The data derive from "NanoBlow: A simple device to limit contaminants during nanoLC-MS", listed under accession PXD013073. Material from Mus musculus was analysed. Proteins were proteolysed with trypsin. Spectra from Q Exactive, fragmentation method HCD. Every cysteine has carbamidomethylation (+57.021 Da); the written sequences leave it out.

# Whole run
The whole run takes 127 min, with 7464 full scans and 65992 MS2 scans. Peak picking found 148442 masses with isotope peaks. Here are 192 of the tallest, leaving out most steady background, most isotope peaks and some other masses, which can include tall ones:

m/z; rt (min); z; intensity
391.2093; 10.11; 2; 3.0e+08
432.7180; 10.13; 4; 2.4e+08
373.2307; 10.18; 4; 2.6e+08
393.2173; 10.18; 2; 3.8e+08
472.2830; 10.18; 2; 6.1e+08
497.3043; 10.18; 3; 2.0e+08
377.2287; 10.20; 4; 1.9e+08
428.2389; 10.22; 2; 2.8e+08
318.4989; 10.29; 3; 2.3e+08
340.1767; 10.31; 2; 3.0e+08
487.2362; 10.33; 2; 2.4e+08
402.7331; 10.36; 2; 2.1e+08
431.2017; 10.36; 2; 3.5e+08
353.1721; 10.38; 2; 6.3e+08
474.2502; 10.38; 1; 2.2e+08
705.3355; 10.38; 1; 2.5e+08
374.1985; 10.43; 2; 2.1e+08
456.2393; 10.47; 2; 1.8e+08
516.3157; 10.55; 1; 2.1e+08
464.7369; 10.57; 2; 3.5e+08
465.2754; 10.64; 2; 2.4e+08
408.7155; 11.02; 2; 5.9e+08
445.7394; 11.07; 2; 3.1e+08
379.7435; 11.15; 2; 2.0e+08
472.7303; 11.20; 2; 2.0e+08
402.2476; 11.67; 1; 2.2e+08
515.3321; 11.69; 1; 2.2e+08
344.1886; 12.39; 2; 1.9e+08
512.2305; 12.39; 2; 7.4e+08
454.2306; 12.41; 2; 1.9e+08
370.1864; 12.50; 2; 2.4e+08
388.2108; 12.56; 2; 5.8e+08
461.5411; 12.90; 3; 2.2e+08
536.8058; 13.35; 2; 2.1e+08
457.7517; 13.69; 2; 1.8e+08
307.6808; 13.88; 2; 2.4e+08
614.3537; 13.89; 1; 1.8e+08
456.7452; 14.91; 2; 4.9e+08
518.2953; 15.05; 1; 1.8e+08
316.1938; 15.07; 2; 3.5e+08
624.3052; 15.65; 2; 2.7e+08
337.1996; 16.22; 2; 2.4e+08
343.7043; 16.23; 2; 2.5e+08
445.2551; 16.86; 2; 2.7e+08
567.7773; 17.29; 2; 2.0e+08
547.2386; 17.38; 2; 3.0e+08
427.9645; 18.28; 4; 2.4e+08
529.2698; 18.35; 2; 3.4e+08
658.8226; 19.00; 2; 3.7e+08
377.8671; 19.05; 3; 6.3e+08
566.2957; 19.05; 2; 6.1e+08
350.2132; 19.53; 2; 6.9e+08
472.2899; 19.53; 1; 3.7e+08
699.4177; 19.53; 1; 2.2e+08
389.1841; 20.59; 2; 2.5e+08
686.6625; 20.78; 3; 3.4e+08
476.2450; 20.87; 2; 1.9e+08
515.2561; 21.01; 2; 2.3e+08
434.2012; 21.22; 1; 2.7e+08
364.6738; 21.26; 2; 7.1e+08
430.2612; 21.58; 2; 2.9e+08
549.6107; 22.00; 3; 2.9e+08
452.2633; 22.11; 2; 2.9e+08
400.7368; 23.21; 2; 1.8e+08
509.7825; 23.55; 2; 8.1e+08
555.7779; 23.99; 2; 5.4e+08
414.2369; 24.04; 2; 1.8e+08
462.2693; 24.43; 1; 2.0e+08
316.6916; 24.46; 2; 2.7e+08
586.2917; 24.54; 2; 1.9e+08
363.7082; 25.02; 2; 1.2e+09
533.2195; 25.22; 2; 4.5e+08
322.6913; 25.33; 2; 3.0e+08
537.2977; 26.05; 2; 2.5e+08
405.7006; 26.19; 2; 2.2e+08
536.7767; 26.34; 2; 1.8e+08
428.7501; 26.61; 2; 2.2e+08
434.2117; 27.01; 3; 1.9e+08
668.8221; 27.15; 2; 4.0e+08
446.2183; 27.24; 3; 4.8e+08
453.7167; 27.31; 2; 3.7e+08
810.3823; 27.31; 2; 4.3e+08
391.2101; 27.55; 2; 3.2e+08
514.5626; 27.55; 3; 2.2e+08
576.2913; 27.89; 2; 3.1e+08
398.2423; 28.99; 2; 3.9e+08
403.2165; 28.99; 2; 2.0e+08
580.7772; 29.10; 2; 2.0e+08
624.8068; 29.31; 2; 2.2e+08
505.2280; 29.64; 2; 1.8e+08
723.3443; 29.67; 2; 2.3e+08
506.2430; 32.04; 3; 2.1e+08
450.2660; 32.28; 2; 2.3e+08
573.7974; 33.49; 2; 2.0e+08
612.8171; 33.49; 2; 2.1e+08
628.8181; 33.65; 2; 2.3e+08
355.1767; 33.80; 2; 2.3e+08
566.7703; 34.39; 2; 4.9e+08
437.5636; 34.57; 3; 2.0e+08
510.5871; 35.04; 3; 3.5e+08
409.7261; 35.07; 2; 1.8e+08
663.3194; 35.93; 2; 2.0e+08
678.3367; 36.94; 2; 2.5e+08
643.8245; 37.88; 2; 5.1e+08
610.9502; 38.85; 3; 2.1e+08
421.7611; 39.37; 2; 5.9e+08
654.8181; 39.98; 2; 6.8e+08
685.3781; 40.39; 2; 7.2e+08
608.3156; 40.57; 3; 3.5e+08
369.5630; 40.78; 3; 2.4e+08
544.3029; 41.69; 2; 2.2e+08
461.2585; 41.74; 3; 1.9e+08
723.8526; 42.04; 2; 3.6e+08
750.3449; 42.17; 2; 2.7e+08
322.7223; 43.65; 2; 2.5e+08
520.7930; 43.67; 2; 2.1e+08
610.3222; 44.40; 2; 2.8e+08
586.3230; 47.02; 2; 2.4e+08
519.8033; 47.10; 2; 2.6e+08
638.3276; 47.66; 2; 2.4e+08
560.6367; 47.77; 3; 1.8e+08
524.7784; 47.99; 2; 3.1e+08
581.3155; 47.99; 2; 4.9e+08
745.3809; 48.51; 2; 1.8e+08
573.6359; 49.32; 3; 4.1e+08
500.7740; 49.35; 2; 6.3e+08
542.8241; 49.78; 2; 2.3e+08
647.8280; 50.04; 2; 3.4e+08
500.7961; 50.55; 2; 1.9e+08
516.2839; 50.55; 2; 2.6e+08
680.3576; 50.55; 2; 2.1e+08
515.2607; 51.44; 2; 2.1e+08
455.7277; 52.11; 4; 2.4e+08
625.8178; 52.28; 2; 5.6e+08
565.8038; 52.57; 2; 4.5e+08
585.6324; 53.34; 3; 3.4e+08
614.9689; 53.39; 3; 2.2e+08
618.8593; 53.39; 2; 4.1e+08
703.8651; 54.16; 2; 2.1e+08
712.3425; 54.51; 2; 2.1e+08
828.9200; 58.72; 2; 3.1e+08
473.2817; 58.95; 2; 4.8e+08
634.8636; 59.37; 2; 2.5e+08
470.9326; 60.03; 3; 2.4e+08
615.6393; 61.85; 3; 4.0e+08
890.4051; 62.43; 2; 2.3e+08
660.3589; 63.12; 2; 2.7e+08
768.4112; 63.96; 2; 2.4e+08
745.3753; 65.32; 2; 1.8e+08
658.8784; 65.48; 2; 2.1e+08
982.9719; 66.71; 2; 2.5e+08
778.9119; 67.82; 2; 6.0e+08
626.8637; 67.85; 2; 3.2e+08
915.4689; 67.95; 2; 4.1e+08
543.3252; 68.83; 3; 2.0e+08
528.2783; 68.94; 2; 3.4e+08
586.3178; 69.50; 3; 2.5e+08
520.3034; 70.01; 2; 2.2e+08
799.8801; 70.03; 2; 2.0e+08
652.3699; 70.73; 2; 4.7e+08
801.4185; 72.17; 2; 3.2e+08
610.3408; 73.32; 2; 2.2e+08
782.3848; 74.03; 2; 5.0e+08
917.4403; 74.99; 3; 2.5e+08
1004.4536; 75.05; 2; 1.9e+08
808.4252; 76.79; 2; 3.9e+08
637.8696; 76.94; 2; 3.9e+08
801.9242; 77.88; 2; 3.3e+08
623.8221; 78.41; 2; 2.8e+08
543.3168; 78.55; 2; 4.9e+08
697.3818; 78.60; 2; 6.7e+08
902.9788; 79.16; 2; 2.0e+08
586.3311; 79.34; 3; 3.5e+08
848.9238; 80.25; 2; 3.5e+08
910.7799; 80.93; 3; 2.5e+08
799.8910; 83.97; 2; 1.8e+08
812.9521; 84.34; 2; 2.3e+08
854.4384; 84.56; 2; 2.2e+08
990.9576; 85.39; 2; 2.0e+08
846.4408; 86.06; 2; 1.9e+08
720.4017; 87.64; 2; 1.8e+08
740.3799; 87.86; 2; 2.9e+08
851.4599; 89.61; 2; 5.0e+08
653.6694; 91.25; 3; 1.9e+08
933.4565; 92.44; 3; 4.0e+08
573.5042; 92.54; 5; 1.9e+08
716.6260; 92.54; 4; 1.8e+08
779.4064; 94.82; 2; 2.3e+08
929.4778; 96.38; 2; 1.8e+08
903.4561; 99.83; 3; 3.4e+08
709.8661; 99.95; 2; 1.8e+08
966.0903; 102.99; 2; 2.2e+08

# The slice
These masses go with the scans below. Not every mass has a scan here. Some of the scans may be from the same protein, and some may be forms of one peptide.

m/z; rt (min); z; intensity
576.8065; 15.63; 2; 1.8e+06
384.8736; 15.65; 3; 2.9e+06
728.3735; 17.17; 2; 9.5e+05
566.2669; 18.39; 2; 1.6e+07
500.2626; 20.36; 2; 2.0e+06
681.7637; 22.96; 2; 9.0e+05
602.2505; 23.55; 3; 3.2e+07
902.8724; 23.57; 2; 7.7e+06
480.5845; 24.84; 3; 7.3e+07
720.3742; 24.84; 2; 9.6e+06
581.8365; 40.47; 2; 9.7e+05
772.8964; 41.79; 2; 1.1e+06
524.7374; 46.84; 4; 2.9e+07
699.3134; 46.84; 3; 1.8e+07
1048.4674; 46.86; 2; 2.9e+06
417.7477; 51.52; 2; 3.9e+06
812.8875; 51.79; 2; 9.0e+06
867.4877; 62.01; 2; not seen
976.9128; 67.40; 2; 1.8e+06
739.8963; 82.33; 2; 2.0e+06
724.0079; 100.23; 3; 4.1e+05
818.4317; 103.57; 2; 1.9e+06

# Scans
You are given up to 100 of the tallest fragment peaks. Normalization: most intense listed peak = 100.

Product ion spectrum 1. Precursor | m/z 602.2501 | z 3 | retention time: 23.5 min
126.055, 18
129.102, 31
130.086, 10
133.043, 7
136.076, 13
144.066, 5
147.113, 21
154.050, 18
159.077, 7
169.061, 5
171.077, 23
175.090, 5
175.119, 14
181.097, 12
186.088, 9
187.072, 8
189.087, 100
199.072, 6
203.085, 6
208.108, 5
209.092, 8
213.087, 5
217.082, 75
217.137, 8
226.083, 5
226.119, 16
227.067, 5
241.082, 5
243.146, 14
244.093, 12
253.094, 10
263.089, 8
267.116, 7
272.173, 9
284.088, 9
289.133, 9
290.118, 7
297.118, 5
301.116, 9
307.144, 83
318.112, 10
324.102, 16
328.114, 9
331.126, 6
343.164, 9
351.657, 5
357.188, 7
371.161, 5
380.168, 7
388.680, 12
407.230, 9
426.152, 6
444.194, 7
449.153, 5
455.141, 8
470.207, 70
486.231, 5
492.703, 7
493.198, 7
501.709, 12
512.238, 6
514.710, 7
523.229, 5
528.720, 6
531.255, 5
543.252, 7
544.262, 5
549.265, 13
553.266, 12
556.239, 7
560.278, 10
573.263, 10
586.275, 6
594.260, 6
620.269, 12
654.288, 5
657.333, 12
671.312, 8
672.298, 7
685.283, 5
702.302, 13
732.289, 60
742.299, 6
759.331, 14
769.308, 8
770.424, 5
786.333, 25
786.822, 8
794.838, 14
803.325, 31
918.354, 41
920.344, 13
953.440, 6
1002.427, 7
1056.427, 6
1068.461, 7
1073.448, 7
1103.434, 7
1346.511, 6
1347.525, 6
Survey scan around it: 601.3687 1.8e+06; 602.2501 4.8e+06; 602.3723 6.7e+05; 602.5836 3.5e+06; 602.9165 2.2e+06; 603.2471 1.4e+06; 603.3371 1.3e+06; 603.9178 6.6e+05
Fragment annotation: 189.087 a2, 307.144 y2, 217.082 b2, 470.207 y3, 732.289 y5, 918.354 y7, 129.102 y1-H2O, 803.325 y6, 147.113 y1, 324.102 int(YC), 243.146 int(NK), 794.838 y13^2, 759.331 b7, 136.076 imm Y, 702.302 b6, 501.709 b9^2, 244.093 int(EN), 573.263 b5, 130.086 y1-NH3, 318.112 int(DAM), 289.133 y2-H2O, 186.088 int(GQ), 301.116 int(NEG), 187.072 int(EG), 455.141 int(MYC), 263.089 int(MM), 133.043 imm C(cam), 1073.448 b10, 290.118 y2-NH3, 493.198 b9-NH3^2, 357.188 int(NKN), 444.194 b8^2, 492.703 b9-H2O^2, 159.077 int(EG-CO), 556.239 b5-NH3, 380.168 b7^2, 1103.434 y9, 1056.427 b10-NH3, 199.072 b2-H2O, 426.152 int(MMY), 742.299 b7-NH3, 1347.525 y11 isotope, 331.126 b3, 528.720 b10-NH3^2, 203.085 int(AM), 1346.511 y11, 226.083 int(EN-H2O), 351.657 b6^2, 175.090 int(AM-CO), 449.153 int(DAMM), 169.061 int(EG-H2O), 685.283 b6-NH3, 371.161 b7-H2O^2, 486.231 int(ENKN)
Best candidate: SENKNEGQDAMMYCK
Match probability: 99%
Source protein: Neuroplastin (Nptn, P97300)

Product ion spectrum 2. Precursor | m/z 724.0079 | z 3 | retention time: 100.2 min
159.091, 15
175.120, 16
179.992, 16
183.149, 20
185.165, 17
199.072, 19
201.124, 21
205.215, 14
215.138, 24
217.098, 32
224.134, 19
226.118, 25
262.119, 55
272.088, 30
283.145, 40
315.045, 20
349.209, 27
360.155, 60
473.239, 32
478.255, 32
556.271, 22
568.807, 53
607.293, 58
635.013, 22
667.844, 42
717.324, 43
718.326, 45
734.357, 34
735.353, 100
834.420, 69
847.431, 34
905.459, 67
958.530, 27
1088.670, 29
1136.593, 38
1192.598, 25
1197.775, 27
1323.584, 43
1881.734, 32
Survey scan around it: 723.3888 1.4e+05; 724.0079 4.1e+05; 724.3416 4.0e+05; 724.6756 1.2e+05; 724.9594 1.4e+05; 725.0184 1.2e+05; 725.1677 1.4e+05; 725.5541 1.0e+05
Fragment annotation: 735.353 y6, 834.420 y7, 905.459 y8, 360.155 int(PFD), 607.293 y5, 262.119 b2, 718.326 p-NH3^3, 1323.584 y12, 717.324 b6-NH3, 847.431 b7, 734.357 b6, 478.255 y4, 473.239 int(PFDL), 349.209 y3, 201.124 int(IS)
Best candidate: FNPFDLISDSEAVQEETTK
Match probability: 90%
Source protein: Protein piccolo (Pclo, Q9QYX7)

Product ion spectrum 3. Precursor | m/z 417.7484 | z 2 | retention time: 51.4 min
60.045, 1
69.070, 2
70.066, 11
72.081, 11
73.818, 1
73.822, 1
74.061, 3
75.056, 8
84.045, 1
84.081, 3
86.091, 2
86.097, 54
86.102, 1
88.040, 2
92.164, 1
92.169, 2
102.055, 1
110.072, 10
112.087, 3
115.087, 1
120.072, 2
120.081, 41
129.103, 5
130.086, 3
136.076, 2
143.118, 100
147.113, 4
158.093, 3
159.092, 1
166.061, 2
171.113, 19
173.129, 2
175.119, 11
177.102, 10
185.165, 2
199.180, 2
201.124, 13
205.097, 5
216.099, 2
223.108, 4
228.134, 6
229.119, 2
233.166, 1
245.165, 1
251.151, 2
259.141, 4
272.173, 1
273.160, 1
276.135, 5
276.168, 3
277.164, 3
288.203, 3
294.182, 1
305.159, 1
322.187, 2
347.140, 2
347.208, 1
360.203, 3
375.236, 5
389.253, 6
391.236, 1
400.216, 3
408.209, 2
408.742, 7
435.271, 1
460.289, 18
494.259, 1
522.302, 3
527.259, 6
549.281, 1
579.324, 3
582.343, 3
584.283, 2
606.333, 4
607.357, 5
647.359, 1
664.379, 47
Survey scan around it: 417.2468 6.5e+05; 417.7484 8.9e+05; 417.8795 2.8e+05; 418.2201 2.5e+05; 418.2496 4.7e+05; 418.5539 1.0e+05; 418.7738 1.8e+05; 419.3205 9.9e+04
Fragment annotation: 143.118 a2, 86.097 imm L/I, 664.379 y6, 120.081 imm F, 171.113 b2, 460.289 y4, 175.119 y1, 177.102 int(GF-CO), 408.742 p-H2O^2, 228.134 b3, 389.253 y3, 607.357 y5, 276.135 int(GFA), 205.097 int(GF), 259.141 y2-NH3, 276.168 y2, 74.061 imm T, 112.087 imm R-NH3, 158.093 y1-NH3, 647.359 y6-NH3
Best candidate: GIGFAITR
Match probability: 99%
Source protein: Carbonyl reductase [NADPH] 1 (Cbr1, P48758) (or a close relative)

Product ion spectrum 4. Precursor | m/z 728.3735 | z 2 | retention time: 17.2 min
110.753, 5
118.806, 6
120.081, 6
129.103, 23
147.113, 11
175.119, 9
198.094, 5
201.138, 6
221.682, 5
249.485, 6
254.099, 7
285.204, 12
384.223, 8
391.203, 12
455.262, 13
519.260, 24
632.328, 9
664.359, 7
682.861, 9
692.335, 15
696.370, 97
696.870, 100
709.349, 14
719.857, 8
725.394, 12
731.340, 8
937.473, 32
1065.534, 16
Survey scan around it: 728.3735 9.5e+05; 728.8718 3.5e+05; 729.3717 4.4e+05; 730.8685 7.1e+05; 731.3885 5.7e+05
Fragment annotation: 696.870 p-CH4SO^2 isotope, 696.370 p-CH4SO^2, 937.473 b8, 519.260 y5, 129.103 y1-H2O, 1065.534 b10, 455.262 y5-CH4SO, 725.394 b6, 391.203 y3, 285.204 b2, 147.113 y1, 731.340 y7, 384.223 y4-CH4SO, 719.857 p-NH3^2
Best candidate: KRPDEVPDAGPM(ox)K
Match probability: 90%
Source protein: a variant or close relative of Neuroplastin (Nptn, P97300)

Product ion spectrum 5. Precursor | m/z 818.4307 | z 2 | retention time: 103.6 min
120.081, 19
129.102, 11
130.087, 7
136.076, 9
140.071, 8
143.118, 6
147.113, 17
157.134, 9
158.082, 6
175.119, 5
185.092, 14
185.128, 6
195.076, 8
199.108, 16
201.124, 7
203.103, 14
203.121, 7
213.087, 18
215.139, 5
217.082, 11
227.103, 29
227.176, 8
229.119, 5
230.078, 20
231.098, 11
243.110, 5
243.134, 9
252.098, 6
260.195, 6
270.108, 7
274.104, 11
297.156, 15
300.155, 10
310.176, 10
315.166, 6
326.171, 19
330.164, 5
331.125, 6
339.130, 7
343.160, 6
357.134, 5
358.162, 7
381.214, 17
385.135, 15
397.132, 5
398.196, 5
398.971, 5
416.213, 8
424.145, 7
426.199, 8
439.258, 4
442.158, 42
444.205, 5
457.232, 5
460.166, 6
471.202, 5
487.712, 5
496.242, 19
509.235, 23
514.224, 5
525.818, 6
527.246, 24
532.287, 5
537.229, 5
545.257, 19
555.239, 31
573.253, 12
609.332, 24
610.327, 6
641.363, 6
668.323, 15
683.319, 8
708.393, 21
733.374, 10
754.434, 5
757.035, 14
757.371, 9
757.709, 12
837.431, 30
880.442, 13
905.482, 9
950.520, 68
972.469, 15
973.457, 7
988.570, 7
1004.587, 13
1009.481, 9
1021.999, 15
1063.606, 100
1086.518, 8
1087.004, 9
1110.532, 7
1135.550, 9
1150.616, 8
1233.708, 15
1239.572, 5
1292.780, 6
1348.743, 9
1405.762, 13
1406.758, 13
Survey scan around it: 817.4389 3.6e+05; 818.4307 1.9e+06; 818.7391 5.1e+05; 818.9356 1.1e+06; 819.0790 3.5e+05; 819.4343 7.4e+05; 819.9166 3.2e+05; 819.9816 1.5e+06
Fragment annotation: 1063.606 y9, 950.520 y8, 442.158 b5-H2O, 555.239 b6-H2O, 837.431 y7, 609.332 y5, 708.393 y6, 230.078 int(GDG), 496.242 y4, 545.257 a6, 213.087 b2-H2O, 381.214 y3, 147.113 y1, 668.323 b7-H2O, 385.135 b4-H2O, 1233.708 y11, 203.103 a2, 1406.758 y13 isotope, 1405.762 y13, 573.253 b6, 231.098 b2, 274.104 int(TGD), 129.102 y1-H2O, 310.176 y2, 300.155 int(LDA), 243.134 int(LE), 136.076 imm Y, 1348.743 y12, 227.176 int(II), 270.108 b3-H2O, 130.087 y1-NH3, 201.124 int(EV-CO), 331.125 int(TGDG), 460.166 b5, 343.160 int(GDGI), 215.139 int(LE-CO), 457.232 int(EVLD), 229.119 int(EV)
Best candidate: ETGDGIILEVLDAYK
Match probability: 99%
Source protein: Protein piccolo (Pclo, Q9QYX7)

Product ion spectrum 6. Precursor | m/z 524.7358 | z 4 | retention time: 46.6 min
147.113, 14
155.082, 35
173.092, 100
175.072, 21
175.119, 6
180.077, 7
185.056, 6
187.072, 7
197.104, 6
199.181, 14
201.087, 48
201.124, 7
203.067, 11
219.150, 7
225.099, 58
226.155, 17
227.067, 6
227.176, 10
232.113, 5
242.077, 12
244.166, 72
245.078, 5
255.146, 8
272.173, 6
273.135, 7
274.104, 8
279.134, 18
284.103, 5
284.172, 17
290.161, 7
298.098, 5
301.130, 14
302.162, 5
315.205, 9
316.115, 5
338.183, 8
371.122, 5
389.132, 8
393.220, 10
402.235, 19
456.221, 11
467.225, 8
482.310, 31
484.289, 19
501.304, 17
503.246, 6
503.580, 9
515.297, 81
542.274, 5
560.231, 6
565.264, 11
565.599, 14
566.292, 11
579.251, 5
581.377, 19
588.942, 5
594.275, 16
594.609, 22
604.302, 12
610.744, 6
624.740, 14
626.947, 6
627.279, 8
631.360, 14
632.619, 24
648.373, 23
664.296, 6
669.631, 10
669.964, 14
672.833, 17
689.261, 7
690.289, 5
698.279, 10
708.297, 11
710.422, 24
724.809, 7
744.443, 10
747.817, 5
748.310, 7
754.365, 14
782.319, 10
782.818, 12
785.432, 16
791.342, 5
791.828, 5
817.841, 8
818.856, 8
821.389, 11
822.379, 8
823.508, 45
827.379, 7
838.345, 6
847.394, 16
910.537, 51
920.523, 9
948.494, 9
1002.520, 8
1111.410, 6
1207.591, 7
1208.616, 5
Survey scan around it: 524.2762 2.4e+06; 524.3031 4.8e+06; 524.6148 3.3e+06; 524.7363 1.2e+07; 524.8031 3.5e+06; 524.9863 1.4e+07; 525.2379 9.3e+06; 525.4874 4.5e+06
Fragment annotation: 173.092 a2, 244.166 y2, 201.087 b2, 632.619 y16^3, 648.373 y6, 594.609 y15^3 isotope, 402.235 y4, 672.833 y11^2, 501.304 y5, 226.155 y2-H2O, 594.275 y15^3, 847.394 y14^2, 785.432 y7, 754.365 y12^2, 147.113 y1, 565.599 y14^3 isotope, 604.302 y10^2, 565.264 y14^3, 393.220 y7^2, 503.580 y12^3 isotope, 315.205 y3, 948.494 y8, 274.104 int(SGE), 389.132 int(EDSG), 1207.591 y10, 503.246 y12^3, 560.231 int(YHCV), 316.115 b3
Best candidate: AEDSGEYHCVYHFVSAPK
Match probability: 99%
Source protein: Neuroplastin (Nptn, P97300)

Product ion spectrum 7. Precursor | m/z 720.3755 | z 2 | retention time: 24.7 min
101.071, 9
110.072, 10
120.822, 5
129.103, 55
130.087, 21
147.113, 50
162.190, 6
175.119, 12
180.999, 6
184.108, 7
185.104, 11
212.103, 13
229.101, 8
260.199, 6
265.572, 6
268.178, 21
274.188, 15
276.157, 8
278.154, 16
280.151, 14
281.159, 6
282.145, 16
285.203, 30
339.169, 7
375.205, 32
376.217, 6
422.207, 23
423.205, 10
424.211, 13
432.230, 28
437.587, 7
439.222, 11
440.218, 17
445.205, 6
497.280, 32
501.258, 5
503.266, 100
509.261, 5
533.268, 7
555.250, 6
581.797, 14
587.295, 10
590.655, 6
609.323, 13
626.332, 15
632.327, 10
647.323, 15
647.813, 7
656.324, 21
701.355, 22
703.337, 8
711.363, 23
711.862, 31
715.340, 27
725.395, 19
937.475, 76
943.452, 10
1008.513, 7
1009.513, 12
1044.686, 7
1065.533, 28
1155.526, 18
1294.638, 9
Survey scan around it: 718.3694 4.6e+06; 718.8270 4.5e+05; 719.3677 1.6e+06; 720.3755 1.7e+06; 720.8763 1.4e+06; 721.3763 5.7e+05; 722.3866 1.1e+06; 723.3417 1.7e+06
Relative to scan 4, the neutral mass is about 16.00 Da lighter. The peaks in common include that scan's b2, b6, b8, b10 and y1. Moved by the same mass: scan 4's y3 to 375.205, y5 to 503.266, y7 to 715.340.
Fragment annotation: 503.266 y5, 937.475 b8, 129.103 y1-H2O, 147.113 y1, 375.205 y3, 497.280 b4, 711.862 p-NH3^2, 285.203 b2, 432.230 y4, 1065.533 b10, 715.340 y7, 711.363 p-H2O^2, 130.087 y1-NH3, 656.324 y12^2, 268.178 b2-NH3, 725.395 b6, 1155.526 y11, 278.154 y2, 626.332 b5, 647.323 b12^2, 581.797 b11^2, 943.452 y9, 229.101 int(PM), 1008.513 b9, 647.813 y12-NH3^2, 533.268 b10^2
Best candidate: KRPDEVPDAGPMK
Match probability: 99%
Source protein: a variant or close relative of Neuroplastin (Nptn, P97300)

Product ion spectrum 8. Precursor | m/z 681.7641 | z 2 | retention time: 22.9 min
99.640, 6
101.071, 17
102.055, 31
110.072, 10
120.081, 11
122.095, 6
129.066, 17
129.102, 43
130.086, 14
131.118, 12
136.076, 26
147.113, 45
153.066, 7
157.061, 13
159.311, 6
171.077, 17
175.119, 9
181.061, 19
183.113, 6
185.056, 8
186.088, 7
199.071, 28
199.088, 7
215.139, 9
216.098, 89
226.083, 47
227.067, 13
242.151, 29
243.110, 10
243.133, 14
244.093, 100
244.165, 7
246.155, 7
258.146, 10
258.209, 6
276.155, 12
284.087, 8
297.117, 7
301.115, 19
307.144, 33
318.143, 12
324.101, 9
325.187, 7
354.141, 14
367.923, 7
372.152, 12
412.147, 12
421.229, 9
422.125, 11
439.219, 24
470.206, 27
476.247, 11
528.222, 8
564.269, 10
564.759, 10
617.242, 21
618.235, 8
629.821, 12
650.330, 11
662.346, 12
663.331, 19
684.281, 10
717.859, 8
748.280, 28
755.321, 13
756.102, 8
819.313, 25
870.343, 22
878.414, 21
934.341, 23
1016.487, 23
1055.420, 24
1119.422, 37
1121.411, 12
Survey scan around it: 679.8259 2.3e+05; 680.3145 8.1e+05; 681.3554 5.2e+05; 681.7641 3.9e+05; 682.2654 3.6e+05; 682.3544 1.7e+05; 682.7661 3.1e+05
Relative to scan 1, this peptide measures about 442.21 Da lighter. Recurring here: scan 1's y1, y2 and y3.
Fragment annotation: 244.093 b2, 216.098 a2, 226.083 b2-H2O, 147.113 y1, 129.102 y1-H2O, 1119.422 y9, 307.144 y2, 102.055 imm E, 748.280 y5, 470.206 y3, 136.076 imm Y, 819.313 y6, 934.341 y7, 870.343 y7-CH4SO, 617.242 y4, 301.115 b3, 101.071 imm Q, 130.086 y1-NH3, 227.067 b2-NH3, 755.321 y6-CH4SO, 412.147 b4-NH3, 372.152 int(GQDA), 684.281 y5-CH4SO, 324.101 int(YC), 284.087 b3-NH3, 186.088 int(GQ)
Best candidate: NEGQDAMM(ox)YCK
Match probability: 95%
Source protein: Neuroplastin (Nptn, P97300)

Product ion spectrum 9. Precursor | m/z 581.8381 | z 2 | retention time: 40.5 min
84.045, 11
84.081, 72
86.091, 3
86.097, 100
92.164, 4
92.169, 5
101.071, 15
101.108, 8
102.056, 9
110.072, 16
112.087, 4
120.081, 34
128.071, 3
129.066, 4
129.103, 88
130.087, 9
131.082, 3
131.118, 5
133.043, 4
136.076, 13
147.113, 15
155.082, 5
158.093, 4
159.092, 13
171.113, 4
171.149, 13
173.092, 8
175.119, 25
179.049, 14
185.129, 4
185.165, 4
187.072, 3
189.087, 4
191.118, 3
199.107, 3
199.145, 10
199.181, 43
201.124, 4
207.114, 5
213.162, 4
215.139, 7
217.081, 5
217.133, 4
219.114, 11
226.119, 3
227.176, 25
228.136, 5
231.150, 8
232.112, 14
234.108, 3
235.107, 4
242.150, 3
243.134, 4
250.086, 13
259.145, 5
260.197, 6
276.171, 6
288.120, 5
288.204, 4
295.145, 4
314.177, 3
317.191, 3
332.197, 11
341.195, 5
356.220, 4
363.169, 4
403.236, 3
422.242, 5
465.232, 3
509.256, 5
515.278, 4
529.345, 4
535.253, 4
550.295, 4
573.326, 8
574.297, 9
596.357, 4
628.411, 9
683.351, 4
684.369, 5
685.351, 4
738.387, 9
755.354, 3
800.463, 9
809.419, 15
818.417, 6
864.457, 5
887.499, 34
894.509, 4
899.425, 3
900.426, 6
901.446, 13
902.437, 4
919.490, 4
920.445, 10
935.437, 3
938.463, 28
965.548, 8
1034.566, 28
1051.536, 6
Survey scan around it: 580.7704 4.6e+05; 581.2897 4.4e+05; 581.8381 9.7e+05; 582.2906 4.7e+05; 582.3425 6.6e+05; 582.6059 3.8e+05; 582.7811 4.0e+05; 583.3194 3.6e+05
Fragment annotation: 86.097 imm L/I, 84.081 imm K-NH3, 887.499 y9, 120.081 imm F, 1034.566 y10, 175.119 y1, 800.463 y8, 628.411 y6, 573.326 p-NH3^2, 101.108 a1, 276.171 b2, 259.145 b2-NH3, 158.093 y1-NH3, 112.087 imm R-NH3, 529.345 y5, 535.253 b5, 317.191 y3
Best candidate: KFSGDVVLAAR
Match probability: 99%
Source protein: Carbonyl reductase [NADPH] 1 (Cbr1, P48758)
Likely co-fragmented peptide: LLEASTQFQK (2+), giving 147.113 y1, 227.176 b2, 356.220 b3, 422.242 y3, 550.295 y4, 809.419 y7, 938.463 y8, 1051.536 y9

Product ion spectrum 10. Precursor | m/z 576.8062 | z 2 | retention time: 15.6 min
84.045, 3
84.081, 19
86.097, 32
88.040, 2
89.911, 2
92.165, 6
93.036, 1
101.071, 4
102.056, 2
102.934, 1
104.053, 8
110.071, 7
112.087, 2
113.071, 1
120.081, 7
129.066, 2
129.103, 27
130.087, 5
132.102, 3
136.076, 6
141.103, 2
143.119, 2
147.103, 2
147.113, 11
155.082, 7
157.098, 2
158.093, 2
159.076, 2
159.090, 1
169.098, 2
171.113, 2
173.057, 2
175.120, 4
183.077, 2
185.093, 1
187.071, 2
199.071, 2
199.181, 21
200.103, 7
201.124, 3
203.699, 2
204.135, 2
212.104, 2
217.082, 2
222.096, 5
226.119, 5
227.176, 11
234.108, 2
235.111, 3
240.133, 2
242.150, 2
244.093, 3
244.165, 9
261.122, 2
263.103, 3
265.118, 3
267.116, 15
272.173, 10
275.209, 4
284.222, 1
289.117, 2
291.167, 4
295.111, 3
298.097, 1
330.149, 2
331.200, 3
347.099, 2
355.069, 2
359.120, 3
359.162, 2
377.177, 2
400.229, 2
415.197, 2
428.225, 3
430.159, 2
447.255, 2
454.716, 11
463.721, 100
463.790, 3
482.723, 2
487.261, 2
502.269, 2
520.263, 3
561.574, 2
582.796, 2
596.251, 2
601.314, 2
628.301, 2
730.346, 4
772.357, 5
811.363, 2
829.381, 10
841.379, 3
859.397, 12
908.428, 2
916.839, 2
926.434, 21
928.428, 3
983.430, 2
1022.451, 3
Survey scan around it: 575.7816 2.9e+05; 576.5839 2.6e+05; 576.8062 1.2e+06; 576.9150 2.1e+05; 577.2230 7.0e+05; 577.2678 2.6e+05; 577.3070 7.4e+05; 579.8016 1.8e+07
Fragment annotation: 463.721 y10^2, 86.097 imm L/I, 129.103 y1-H2O, 199.181 a2, 926.434 y10, 84.081 imm K-NH3, 454.716 y10-H2O^2, 147.113 y1, 227.176 b2, 829.381 y9, 155.082 int(PG), 110.071 imm H, 130.087 y1-NH3, 772.357 y8, 291.167 y3, 428.225 y4, 520.263 y11^2, 84.045 imm E-H2O, 811.363 y9-H2O, 159.076 int(SA), 102.056 imm E, 204.135 y2, 908.428 y10-H2O, 628.301 y6, 212.104 int(PGG), 415.197 y9^2
Best candidate: ILPGGSAEHSGK
Match probability: 99%
Source protein: Protein piccolo (Pclo, Q9QYX7)

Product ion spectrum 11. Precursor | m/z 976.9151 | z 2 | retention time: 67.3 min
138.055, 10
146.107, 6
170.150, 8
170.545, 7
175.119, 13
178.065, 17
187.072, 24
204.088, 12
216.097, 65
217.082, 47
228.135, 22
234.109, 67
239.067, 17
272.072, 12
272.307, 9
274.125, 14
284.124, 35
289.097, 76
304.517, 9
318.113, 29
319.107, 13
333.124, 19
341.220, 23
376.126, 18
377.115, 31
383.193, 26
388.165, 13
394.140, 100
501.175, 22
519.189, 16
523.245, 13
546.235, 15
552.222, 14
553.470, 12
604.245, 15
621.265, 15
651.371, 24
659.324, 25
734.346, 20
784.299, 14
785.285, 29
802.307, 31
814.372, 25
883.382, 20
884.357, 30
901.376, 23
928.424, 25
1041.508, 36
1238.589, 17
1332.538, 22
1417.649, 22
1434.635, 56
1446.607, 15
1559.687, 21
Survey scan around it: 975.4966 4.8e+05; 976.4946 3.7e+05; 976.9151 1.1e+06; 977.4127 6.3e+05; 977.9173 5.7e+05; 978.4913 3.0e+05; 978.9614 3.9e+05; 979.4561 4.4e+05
Fragment annotation: 394.140 y3, 289.097 int(CQ), 234.109 y2, 216.097 y2-H2O, 1434.635 y13, 217.082 y2-NH3, 284.124 int(PGE), 802.307 b8, 377.115 y3-NH3, 884.357 b9-NH3, 785.285 b8-NH3, 318.113 b3, 383.193 int(PGEV), 187.072 b2, 901.376 b9, 341.220 int(LNL), 501.175 b5-H2O, 228.135 int(LN), 1559.687 b15, 734.346 y6, 333.124 int(MSN), 376.126 y3-H2O, 519.189 b5, 621.265 y5, 1446.607 b14, 604.245 y5-NH3, 784.299 b8-H2O, 274.125 int(LC), 388.165 int(NLC), 319.107 int(CSA)
Best candidate: GEMSNPGEVCSALNLCQS
Match probability: 99%
Source protein: Prosaposin (Psap, Q61207)

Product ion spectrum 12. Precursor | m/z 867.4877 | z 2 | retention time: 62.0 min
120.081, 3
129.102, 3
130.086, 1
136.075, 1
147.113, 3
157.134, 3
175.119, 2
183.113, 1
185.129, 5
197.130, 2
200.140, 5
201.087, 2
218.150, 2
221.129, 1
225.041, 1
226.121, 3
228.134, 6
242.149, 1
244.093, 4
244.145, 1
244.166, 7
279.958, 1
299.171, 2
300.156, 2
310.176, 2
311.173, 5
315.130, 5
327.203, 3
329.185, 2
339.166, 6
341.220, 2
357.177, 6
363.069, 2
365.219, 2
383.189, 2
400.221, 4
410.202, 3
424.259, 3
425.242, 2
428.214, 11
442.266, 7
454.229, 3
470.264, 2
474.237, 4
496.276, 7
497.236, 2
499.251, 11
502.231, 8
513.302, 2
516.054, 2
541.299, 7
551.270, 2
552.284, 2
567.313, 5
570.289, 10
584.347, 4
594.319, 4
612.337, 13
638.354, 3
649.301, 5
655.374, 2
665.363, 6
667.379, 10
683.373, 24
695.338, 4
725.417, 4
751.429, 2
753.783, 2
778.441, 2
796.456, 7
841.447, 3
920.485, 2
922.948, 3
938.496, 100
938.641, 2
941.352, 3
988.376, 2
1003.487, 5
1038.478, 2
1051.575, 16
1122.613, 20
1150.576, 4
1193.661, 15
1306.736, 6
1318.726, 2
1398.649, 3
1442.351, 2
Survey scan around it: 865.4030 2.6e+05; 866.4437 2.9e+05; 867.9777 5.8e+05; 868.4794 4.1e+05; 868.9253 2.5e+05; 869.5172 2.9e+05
Fragment annotation: 938.496 y9, 683.373 b8, 1122.613 y11, 1051.575 y10, 1193.661 y12, 612.337 b7, 428.214 b5, 667.379 y6, 244.166 y2, 796.456 b9, 442.266 y4, 541.299 b6, 228.134 int(LGG), 1306.736 y13, 357.177 int(LGGE), 665.363 b8-H2O, 185.129 b2, 244.093 int(GGE), 400.221 a5, 594.319 b7-H2O, 410.202 b5-H2O, 129.102 y1-H2O, 157.134 a2, 841.447 y8, 424.259 y4-H2O, 327.203 y3-H2O, 147.113 y1, 226.121 int(PQ), 497.236 int(PSSPQ), 299.171 b4, 513.302 a6, 425.242 y4-NH3, 778.441 b9-H2O, 920.485 y9-H2O, 655.374 a8, 300.156 int(GEL), 242.149 b3, 130.086 y1-NH3
Best candidate: ALGGELAAIPSSPQPTPK
Match probability: 99%
Source protein: Protein piccolo (Pclo, Q9QYX7)

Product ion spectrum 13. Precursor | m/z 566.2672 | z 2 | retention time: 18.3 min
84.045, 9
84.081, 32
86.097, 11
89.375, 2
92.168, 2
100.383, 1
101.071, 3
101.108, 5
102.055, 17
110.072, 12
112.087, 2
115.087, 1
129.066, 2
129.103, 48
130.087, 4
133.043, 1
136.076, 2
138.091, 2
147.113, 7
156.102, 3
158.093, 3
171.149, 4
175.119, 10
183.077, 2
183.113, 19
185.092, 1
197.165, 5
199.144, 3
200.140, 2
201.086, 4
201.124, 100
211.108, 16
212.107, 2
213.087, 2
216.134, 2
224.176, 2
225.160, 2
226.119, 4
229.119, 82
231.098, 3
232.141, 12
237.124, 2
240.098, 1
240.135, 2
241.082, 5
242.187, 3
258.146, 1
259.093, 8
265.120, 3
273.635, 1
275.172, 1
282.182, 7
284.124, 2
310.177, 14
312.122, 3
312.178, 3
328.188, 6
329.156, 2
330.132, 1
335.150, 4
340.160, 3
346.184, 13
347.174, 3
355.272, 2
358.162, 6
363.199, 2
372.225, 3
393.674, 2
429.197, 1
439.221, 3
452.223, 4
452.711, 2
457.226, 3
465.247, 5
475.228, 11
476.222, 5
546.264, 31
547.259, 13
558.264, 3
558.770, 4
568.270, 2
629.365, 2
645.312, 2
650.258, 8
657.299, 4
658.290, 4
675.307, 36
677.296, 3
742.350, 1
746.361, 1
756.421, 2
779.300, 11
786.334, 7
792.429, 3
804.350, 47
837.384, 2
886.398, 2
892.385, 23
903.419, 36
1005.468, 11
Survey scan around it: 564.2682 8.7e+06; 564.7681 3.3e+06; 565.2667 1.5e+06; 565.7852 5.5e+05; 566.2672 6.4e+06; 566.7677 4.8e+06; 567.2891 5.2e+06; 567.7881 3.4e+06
Fragment annotation: 201.124 a2, 229.119 b2, 804.350 y7, 903.419 y8, 675.307 y6, 546.264 y5, 102.055 a1, 211.108 b2-H2O, 310.177 b3-H2O, 346.184 y3, 232.141 y2, 475.228 y4, 175.119 y1, 84.045 imm E-H2O, 259.093 int(EE), 786.334 y7-H2O, 358.162 int(VEE), 328.188 b3, 241.082 int(EE-H2O), 201.086 int(EA), 171.149 int(VV-CO), 439.221 b4-H2O, 158.093 y1-NH3, 457.226 b4, 265.120 y5-NH3^2, 312.122 int(EEA-H2O), 231.098 int(EE-CO), 199.144 int(VV), 183.077 int(EA-H2O), 329.156 y3-NH3, 112.087 imm R-NH3, 886.398 y8-NH3, 393.674 y7-H2O^2, 330.132 int(EEA), 273.635 y5^2, 429.197 int(VEEA)
Best candidate: EVVEEAENGR
Match probability: 99%
Source protein: Prothymosin alpha (Ptma, P26350)
Likely co-fragmented peptide: TTHYGSLPQK (2+), giving 147.113 y1, 275.172 y2, 340.160 b3, 372.225 y3, 629.365 y6, 792.429 y7

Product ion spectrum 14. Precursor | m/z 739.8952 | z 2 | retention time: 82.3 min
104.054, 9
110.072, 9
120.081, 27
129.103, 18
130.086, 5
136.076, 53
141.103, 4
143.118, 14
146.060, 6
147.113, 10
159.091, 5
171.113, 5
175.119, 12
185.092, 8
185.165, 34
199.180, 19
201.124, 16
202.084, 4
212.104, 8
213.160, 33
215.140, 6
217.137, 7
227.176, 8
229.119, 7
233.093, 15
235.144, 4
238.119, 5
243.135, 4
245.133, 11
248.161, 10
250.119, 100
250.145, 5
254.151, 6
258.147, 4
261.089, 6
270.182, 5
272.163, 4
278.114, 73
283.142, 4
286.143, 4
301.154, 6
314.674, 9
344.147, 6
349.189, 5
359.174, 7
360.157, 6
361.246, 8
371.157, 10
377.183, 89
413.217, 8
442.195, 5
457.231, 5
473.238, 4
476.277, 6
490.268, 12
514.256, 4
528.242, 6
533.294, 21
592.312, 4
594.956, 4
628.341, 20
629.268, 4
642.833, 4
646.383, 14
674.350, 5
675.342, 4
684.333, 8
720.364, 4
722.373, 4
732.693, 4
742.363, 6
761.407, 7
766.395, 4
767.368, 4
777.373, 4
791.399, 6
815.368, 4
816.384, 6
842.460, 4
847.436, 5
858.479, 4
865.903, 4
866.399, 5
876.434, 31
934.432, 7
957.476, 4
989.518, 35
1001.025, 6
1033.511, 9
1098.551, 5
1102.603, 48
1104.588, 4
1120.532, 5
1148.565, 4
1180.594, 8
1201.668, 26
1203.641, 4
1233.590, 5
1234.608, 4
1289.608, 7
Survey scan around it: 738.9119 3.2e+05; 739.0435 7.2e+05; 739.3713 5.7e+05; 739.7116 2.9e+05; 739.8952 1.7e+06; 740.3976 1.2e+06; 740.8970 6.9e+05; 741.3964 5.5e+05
Fragment annotation: 250.119 a2, 377.183 b3, 278.114 b2, 136.076 imm Y, 1102.603 y10, 989.518 y9, 185.165 int(VL-CO), 213.160 int(VL), 876.434 y8, 1201.668 y11, 533.294 y5, 199.180 int(LI-CO), 129.103 y1-H2O, 201.124 int(ID-CO), 646.383 y6, 143.118 int(IG-CO), 490.268 b4, 248.161 y2, 147.113 y1, 361.246 y3, 227.176 int(LI), 359.174 b3-H2O, 229.119 int(ID), 761.407 y7, 215.140 int(IT), 344.147 int(IDD), 261.089 b2-NH3, 476.277 y4, 816.384 b7-NH3, 360.157 b3-NH3, 349.189 a3, 171.113 int(IG), 457.231 int(LIDD), 130.086 y1-NH3, 473.238 b4-NH3, 286.143 int(DIG)
Best candidate: NYVLIDDIGDITK
Match probability: 99%
Source protein: Protein piccolo (Pclo, Q9QYX7)

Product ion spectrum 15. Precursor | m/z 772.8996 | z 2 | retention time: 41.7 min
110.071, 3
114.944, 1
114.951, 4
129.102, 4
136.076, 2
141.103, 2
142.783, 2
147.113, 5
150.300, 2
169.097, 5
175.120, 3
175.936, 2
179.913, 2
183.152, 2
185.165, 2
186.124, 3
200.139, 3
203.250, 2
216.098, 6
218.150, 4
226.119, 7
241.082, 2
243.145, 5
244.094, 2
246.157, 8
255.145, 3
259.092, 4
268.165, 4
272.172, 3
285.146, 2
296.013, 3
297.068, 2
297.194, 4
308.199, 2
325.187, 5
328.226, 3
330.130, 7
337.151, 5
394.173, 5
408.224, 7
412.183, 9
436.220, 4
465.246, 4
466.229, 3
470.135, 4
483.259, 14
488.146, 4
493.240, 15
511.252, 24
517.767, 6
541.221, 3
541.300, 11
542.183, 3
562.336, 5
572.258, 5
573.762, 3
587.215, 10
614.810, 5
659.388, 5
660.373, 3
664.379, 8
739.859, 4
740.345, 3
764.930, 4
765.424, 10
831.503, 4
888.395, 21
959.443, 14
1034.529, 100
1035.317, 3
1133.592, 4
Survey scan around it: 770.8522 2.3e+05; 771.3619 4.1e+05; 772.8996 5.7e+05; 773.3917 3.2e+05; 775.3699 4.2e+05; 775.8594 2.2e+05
Fragment annotation: 1034.529 y10, 511.252 b6, 493.240 b6-H2O, 483.259 a6, 765.424 y7, 412.183 b5, 664.379 y6, 226.119 int(GPA), 517.767 y10^2, 216.098 a3, 169.097 int(PA), 325.187 int(GPAV), 394.173 b5-H2O, 268.165 int(PAV), 1133.592 y11, 272.172 y2, 175.120 y1, 255.145 y2-NH3, 244.094 b3, 141.103 int(PA-CO)
Best candidate: GEGPAVPGDTPPPTPR
Match probability: 90%
Source protein: Liprin-alpha-3 (Ppfia3, P60469)

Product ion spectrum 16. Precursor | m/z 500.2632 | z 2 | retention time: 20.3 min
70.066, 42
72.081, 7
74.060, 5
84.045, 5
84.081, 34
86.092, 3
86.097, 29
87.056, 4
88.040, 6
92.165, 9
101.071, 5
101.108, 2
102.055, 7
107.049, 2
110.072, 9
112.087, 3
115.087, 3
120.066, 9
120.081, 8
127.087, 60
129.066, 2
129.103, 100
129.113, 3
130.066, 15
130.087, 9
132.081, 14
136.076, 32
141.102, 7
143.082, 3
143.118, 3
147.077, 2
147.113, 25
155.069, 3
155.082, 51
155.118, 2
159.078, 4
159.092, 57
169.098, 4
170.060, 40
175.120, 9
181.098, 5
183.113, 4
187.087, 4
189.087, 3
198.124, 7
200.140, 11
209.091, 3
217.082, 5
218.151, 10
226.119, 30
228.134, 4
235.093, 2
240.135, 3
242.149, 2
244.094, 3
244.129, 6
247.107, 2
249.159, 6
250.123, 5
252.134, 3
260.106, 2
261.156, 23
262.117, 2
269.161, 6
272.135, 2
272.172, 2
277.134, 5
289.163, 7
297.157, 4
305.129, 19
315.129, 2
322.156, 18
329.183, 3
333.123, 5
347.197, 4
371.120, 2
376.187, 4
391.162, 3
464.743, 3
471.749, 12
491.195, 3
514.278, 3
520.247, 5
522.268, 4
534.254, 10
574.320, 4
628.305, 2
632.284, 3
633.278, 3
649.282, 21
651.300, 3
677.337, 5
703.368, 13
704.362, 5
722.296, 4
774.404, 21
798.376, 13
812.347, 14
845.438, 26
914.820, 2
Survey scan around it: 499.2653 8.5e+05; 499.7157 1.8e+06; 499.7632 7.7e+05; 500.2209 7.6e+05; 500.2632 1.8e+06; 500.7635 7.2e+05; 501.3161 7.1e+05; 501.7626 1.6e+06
Fragment annotation: 129.103 y1-H2O, 127.087 a2, 155.082 b2, 70.066 imm P, 84.081 imm K-NH3, 226.119 b3, 86.097 imm L/I, 845.438 y8, 147.113 y1, 774.404 y7, 703.368 y6, 471.749 y9^2, 200.140 y2-H2O, 218.151 y2, 130.087 y1-NH3, 102.055 imm E, 198.124 a3, 269.161 a4, 84.045 imm E-H2O, 87.056 imm N, 297.157 b4, 574.320 y5, 347.197 y3, 329.183 y3-H2O, 240.135 int(PAA), 101.108 imm K, 315.129 int(AEN)
Best candidate: GPAAENLEAK
Match probability: 99%
Source protein: Protein piccolo (Pclo, Q9QYX7)

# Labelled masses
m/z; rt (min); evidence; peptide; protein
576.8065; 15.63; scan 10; ILPGGSAEHSGK; Pclo
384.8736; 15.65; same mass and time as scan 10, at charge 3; ILPGGSAEHSGK; Pclo
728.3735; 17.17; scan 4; KRPDEVPDAGPM(ox)K; a variant or close relative of Nptn
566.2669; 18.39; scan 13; EVVEEAENGR; Ptma
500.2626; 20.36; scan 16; GPAAENLEAK; Pclo
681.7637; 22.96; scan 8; NEGQDAMM(ox)YCK; Nptn
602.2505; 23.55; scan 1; SENKNEGQDAMMYCK; Nptn
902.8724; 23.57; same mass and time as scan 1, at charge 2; SENKNEGQDAMMYCK; Nptn
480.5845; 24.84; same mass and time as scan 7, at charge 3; KRPDEVPDAGPMK; a variant or close relative of Nptn
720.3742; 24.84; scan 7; KRPDEVPDAGPMK; a variant or close relative of Nptn
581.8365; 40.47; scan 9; KFSGDVVLAAR; Cbr1
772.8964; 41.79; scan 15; GEGPAVPGDTPPPTPR; Ppfia3
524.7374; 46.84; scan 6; AEDSGEYHCVYHFVSAPK; Nptn
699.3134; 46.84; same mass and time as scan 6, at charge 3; AEDSGEYHCVYHFVSAPK; Nptn
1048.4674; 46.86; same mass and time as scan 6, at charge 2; AEDSGEYHCVYHFVSAPK; Nptn
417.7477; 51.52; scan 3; GIGFAITR; Cbr1 (or a close relative)
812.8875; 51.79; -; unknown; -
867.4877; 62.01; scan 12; ALGGELAAIPSSPQPTPK; Pclo
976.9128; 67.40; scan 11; GEMSNPGEVCSALNLCQS; Psap
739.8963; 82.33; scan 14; NYVLIDDIGDITK; Pclo
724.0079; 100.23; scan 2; FNPFDLISDSEAVQEETTK; Pclo
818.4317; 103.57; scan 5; ETGDGIILEVLDAYK; Pclo

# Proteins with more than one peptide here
- Scans 1, 4, 6, 7 and 8: 4 peptides of Neuroplastin (Nptn, P97300) or of its close relatives.
- Scans 2, 5, 10, 12, 14 and 16: 6 peptides of Protein piccolo (Pclo, Q9QYX7). These scans cover residues 170-188, 588-605, 940-949, 2240-2254, 3973-3985 and 4465-4476 of its 5068 residues.
- Scans 3 and 9: 2 peptides of Carbonyl reductase [NADPH] 1 (Cbr1, P48758). These scans cover residues 16-23 and 28-38 of its 277 residues. 1 of the peptides could also come from a close relative.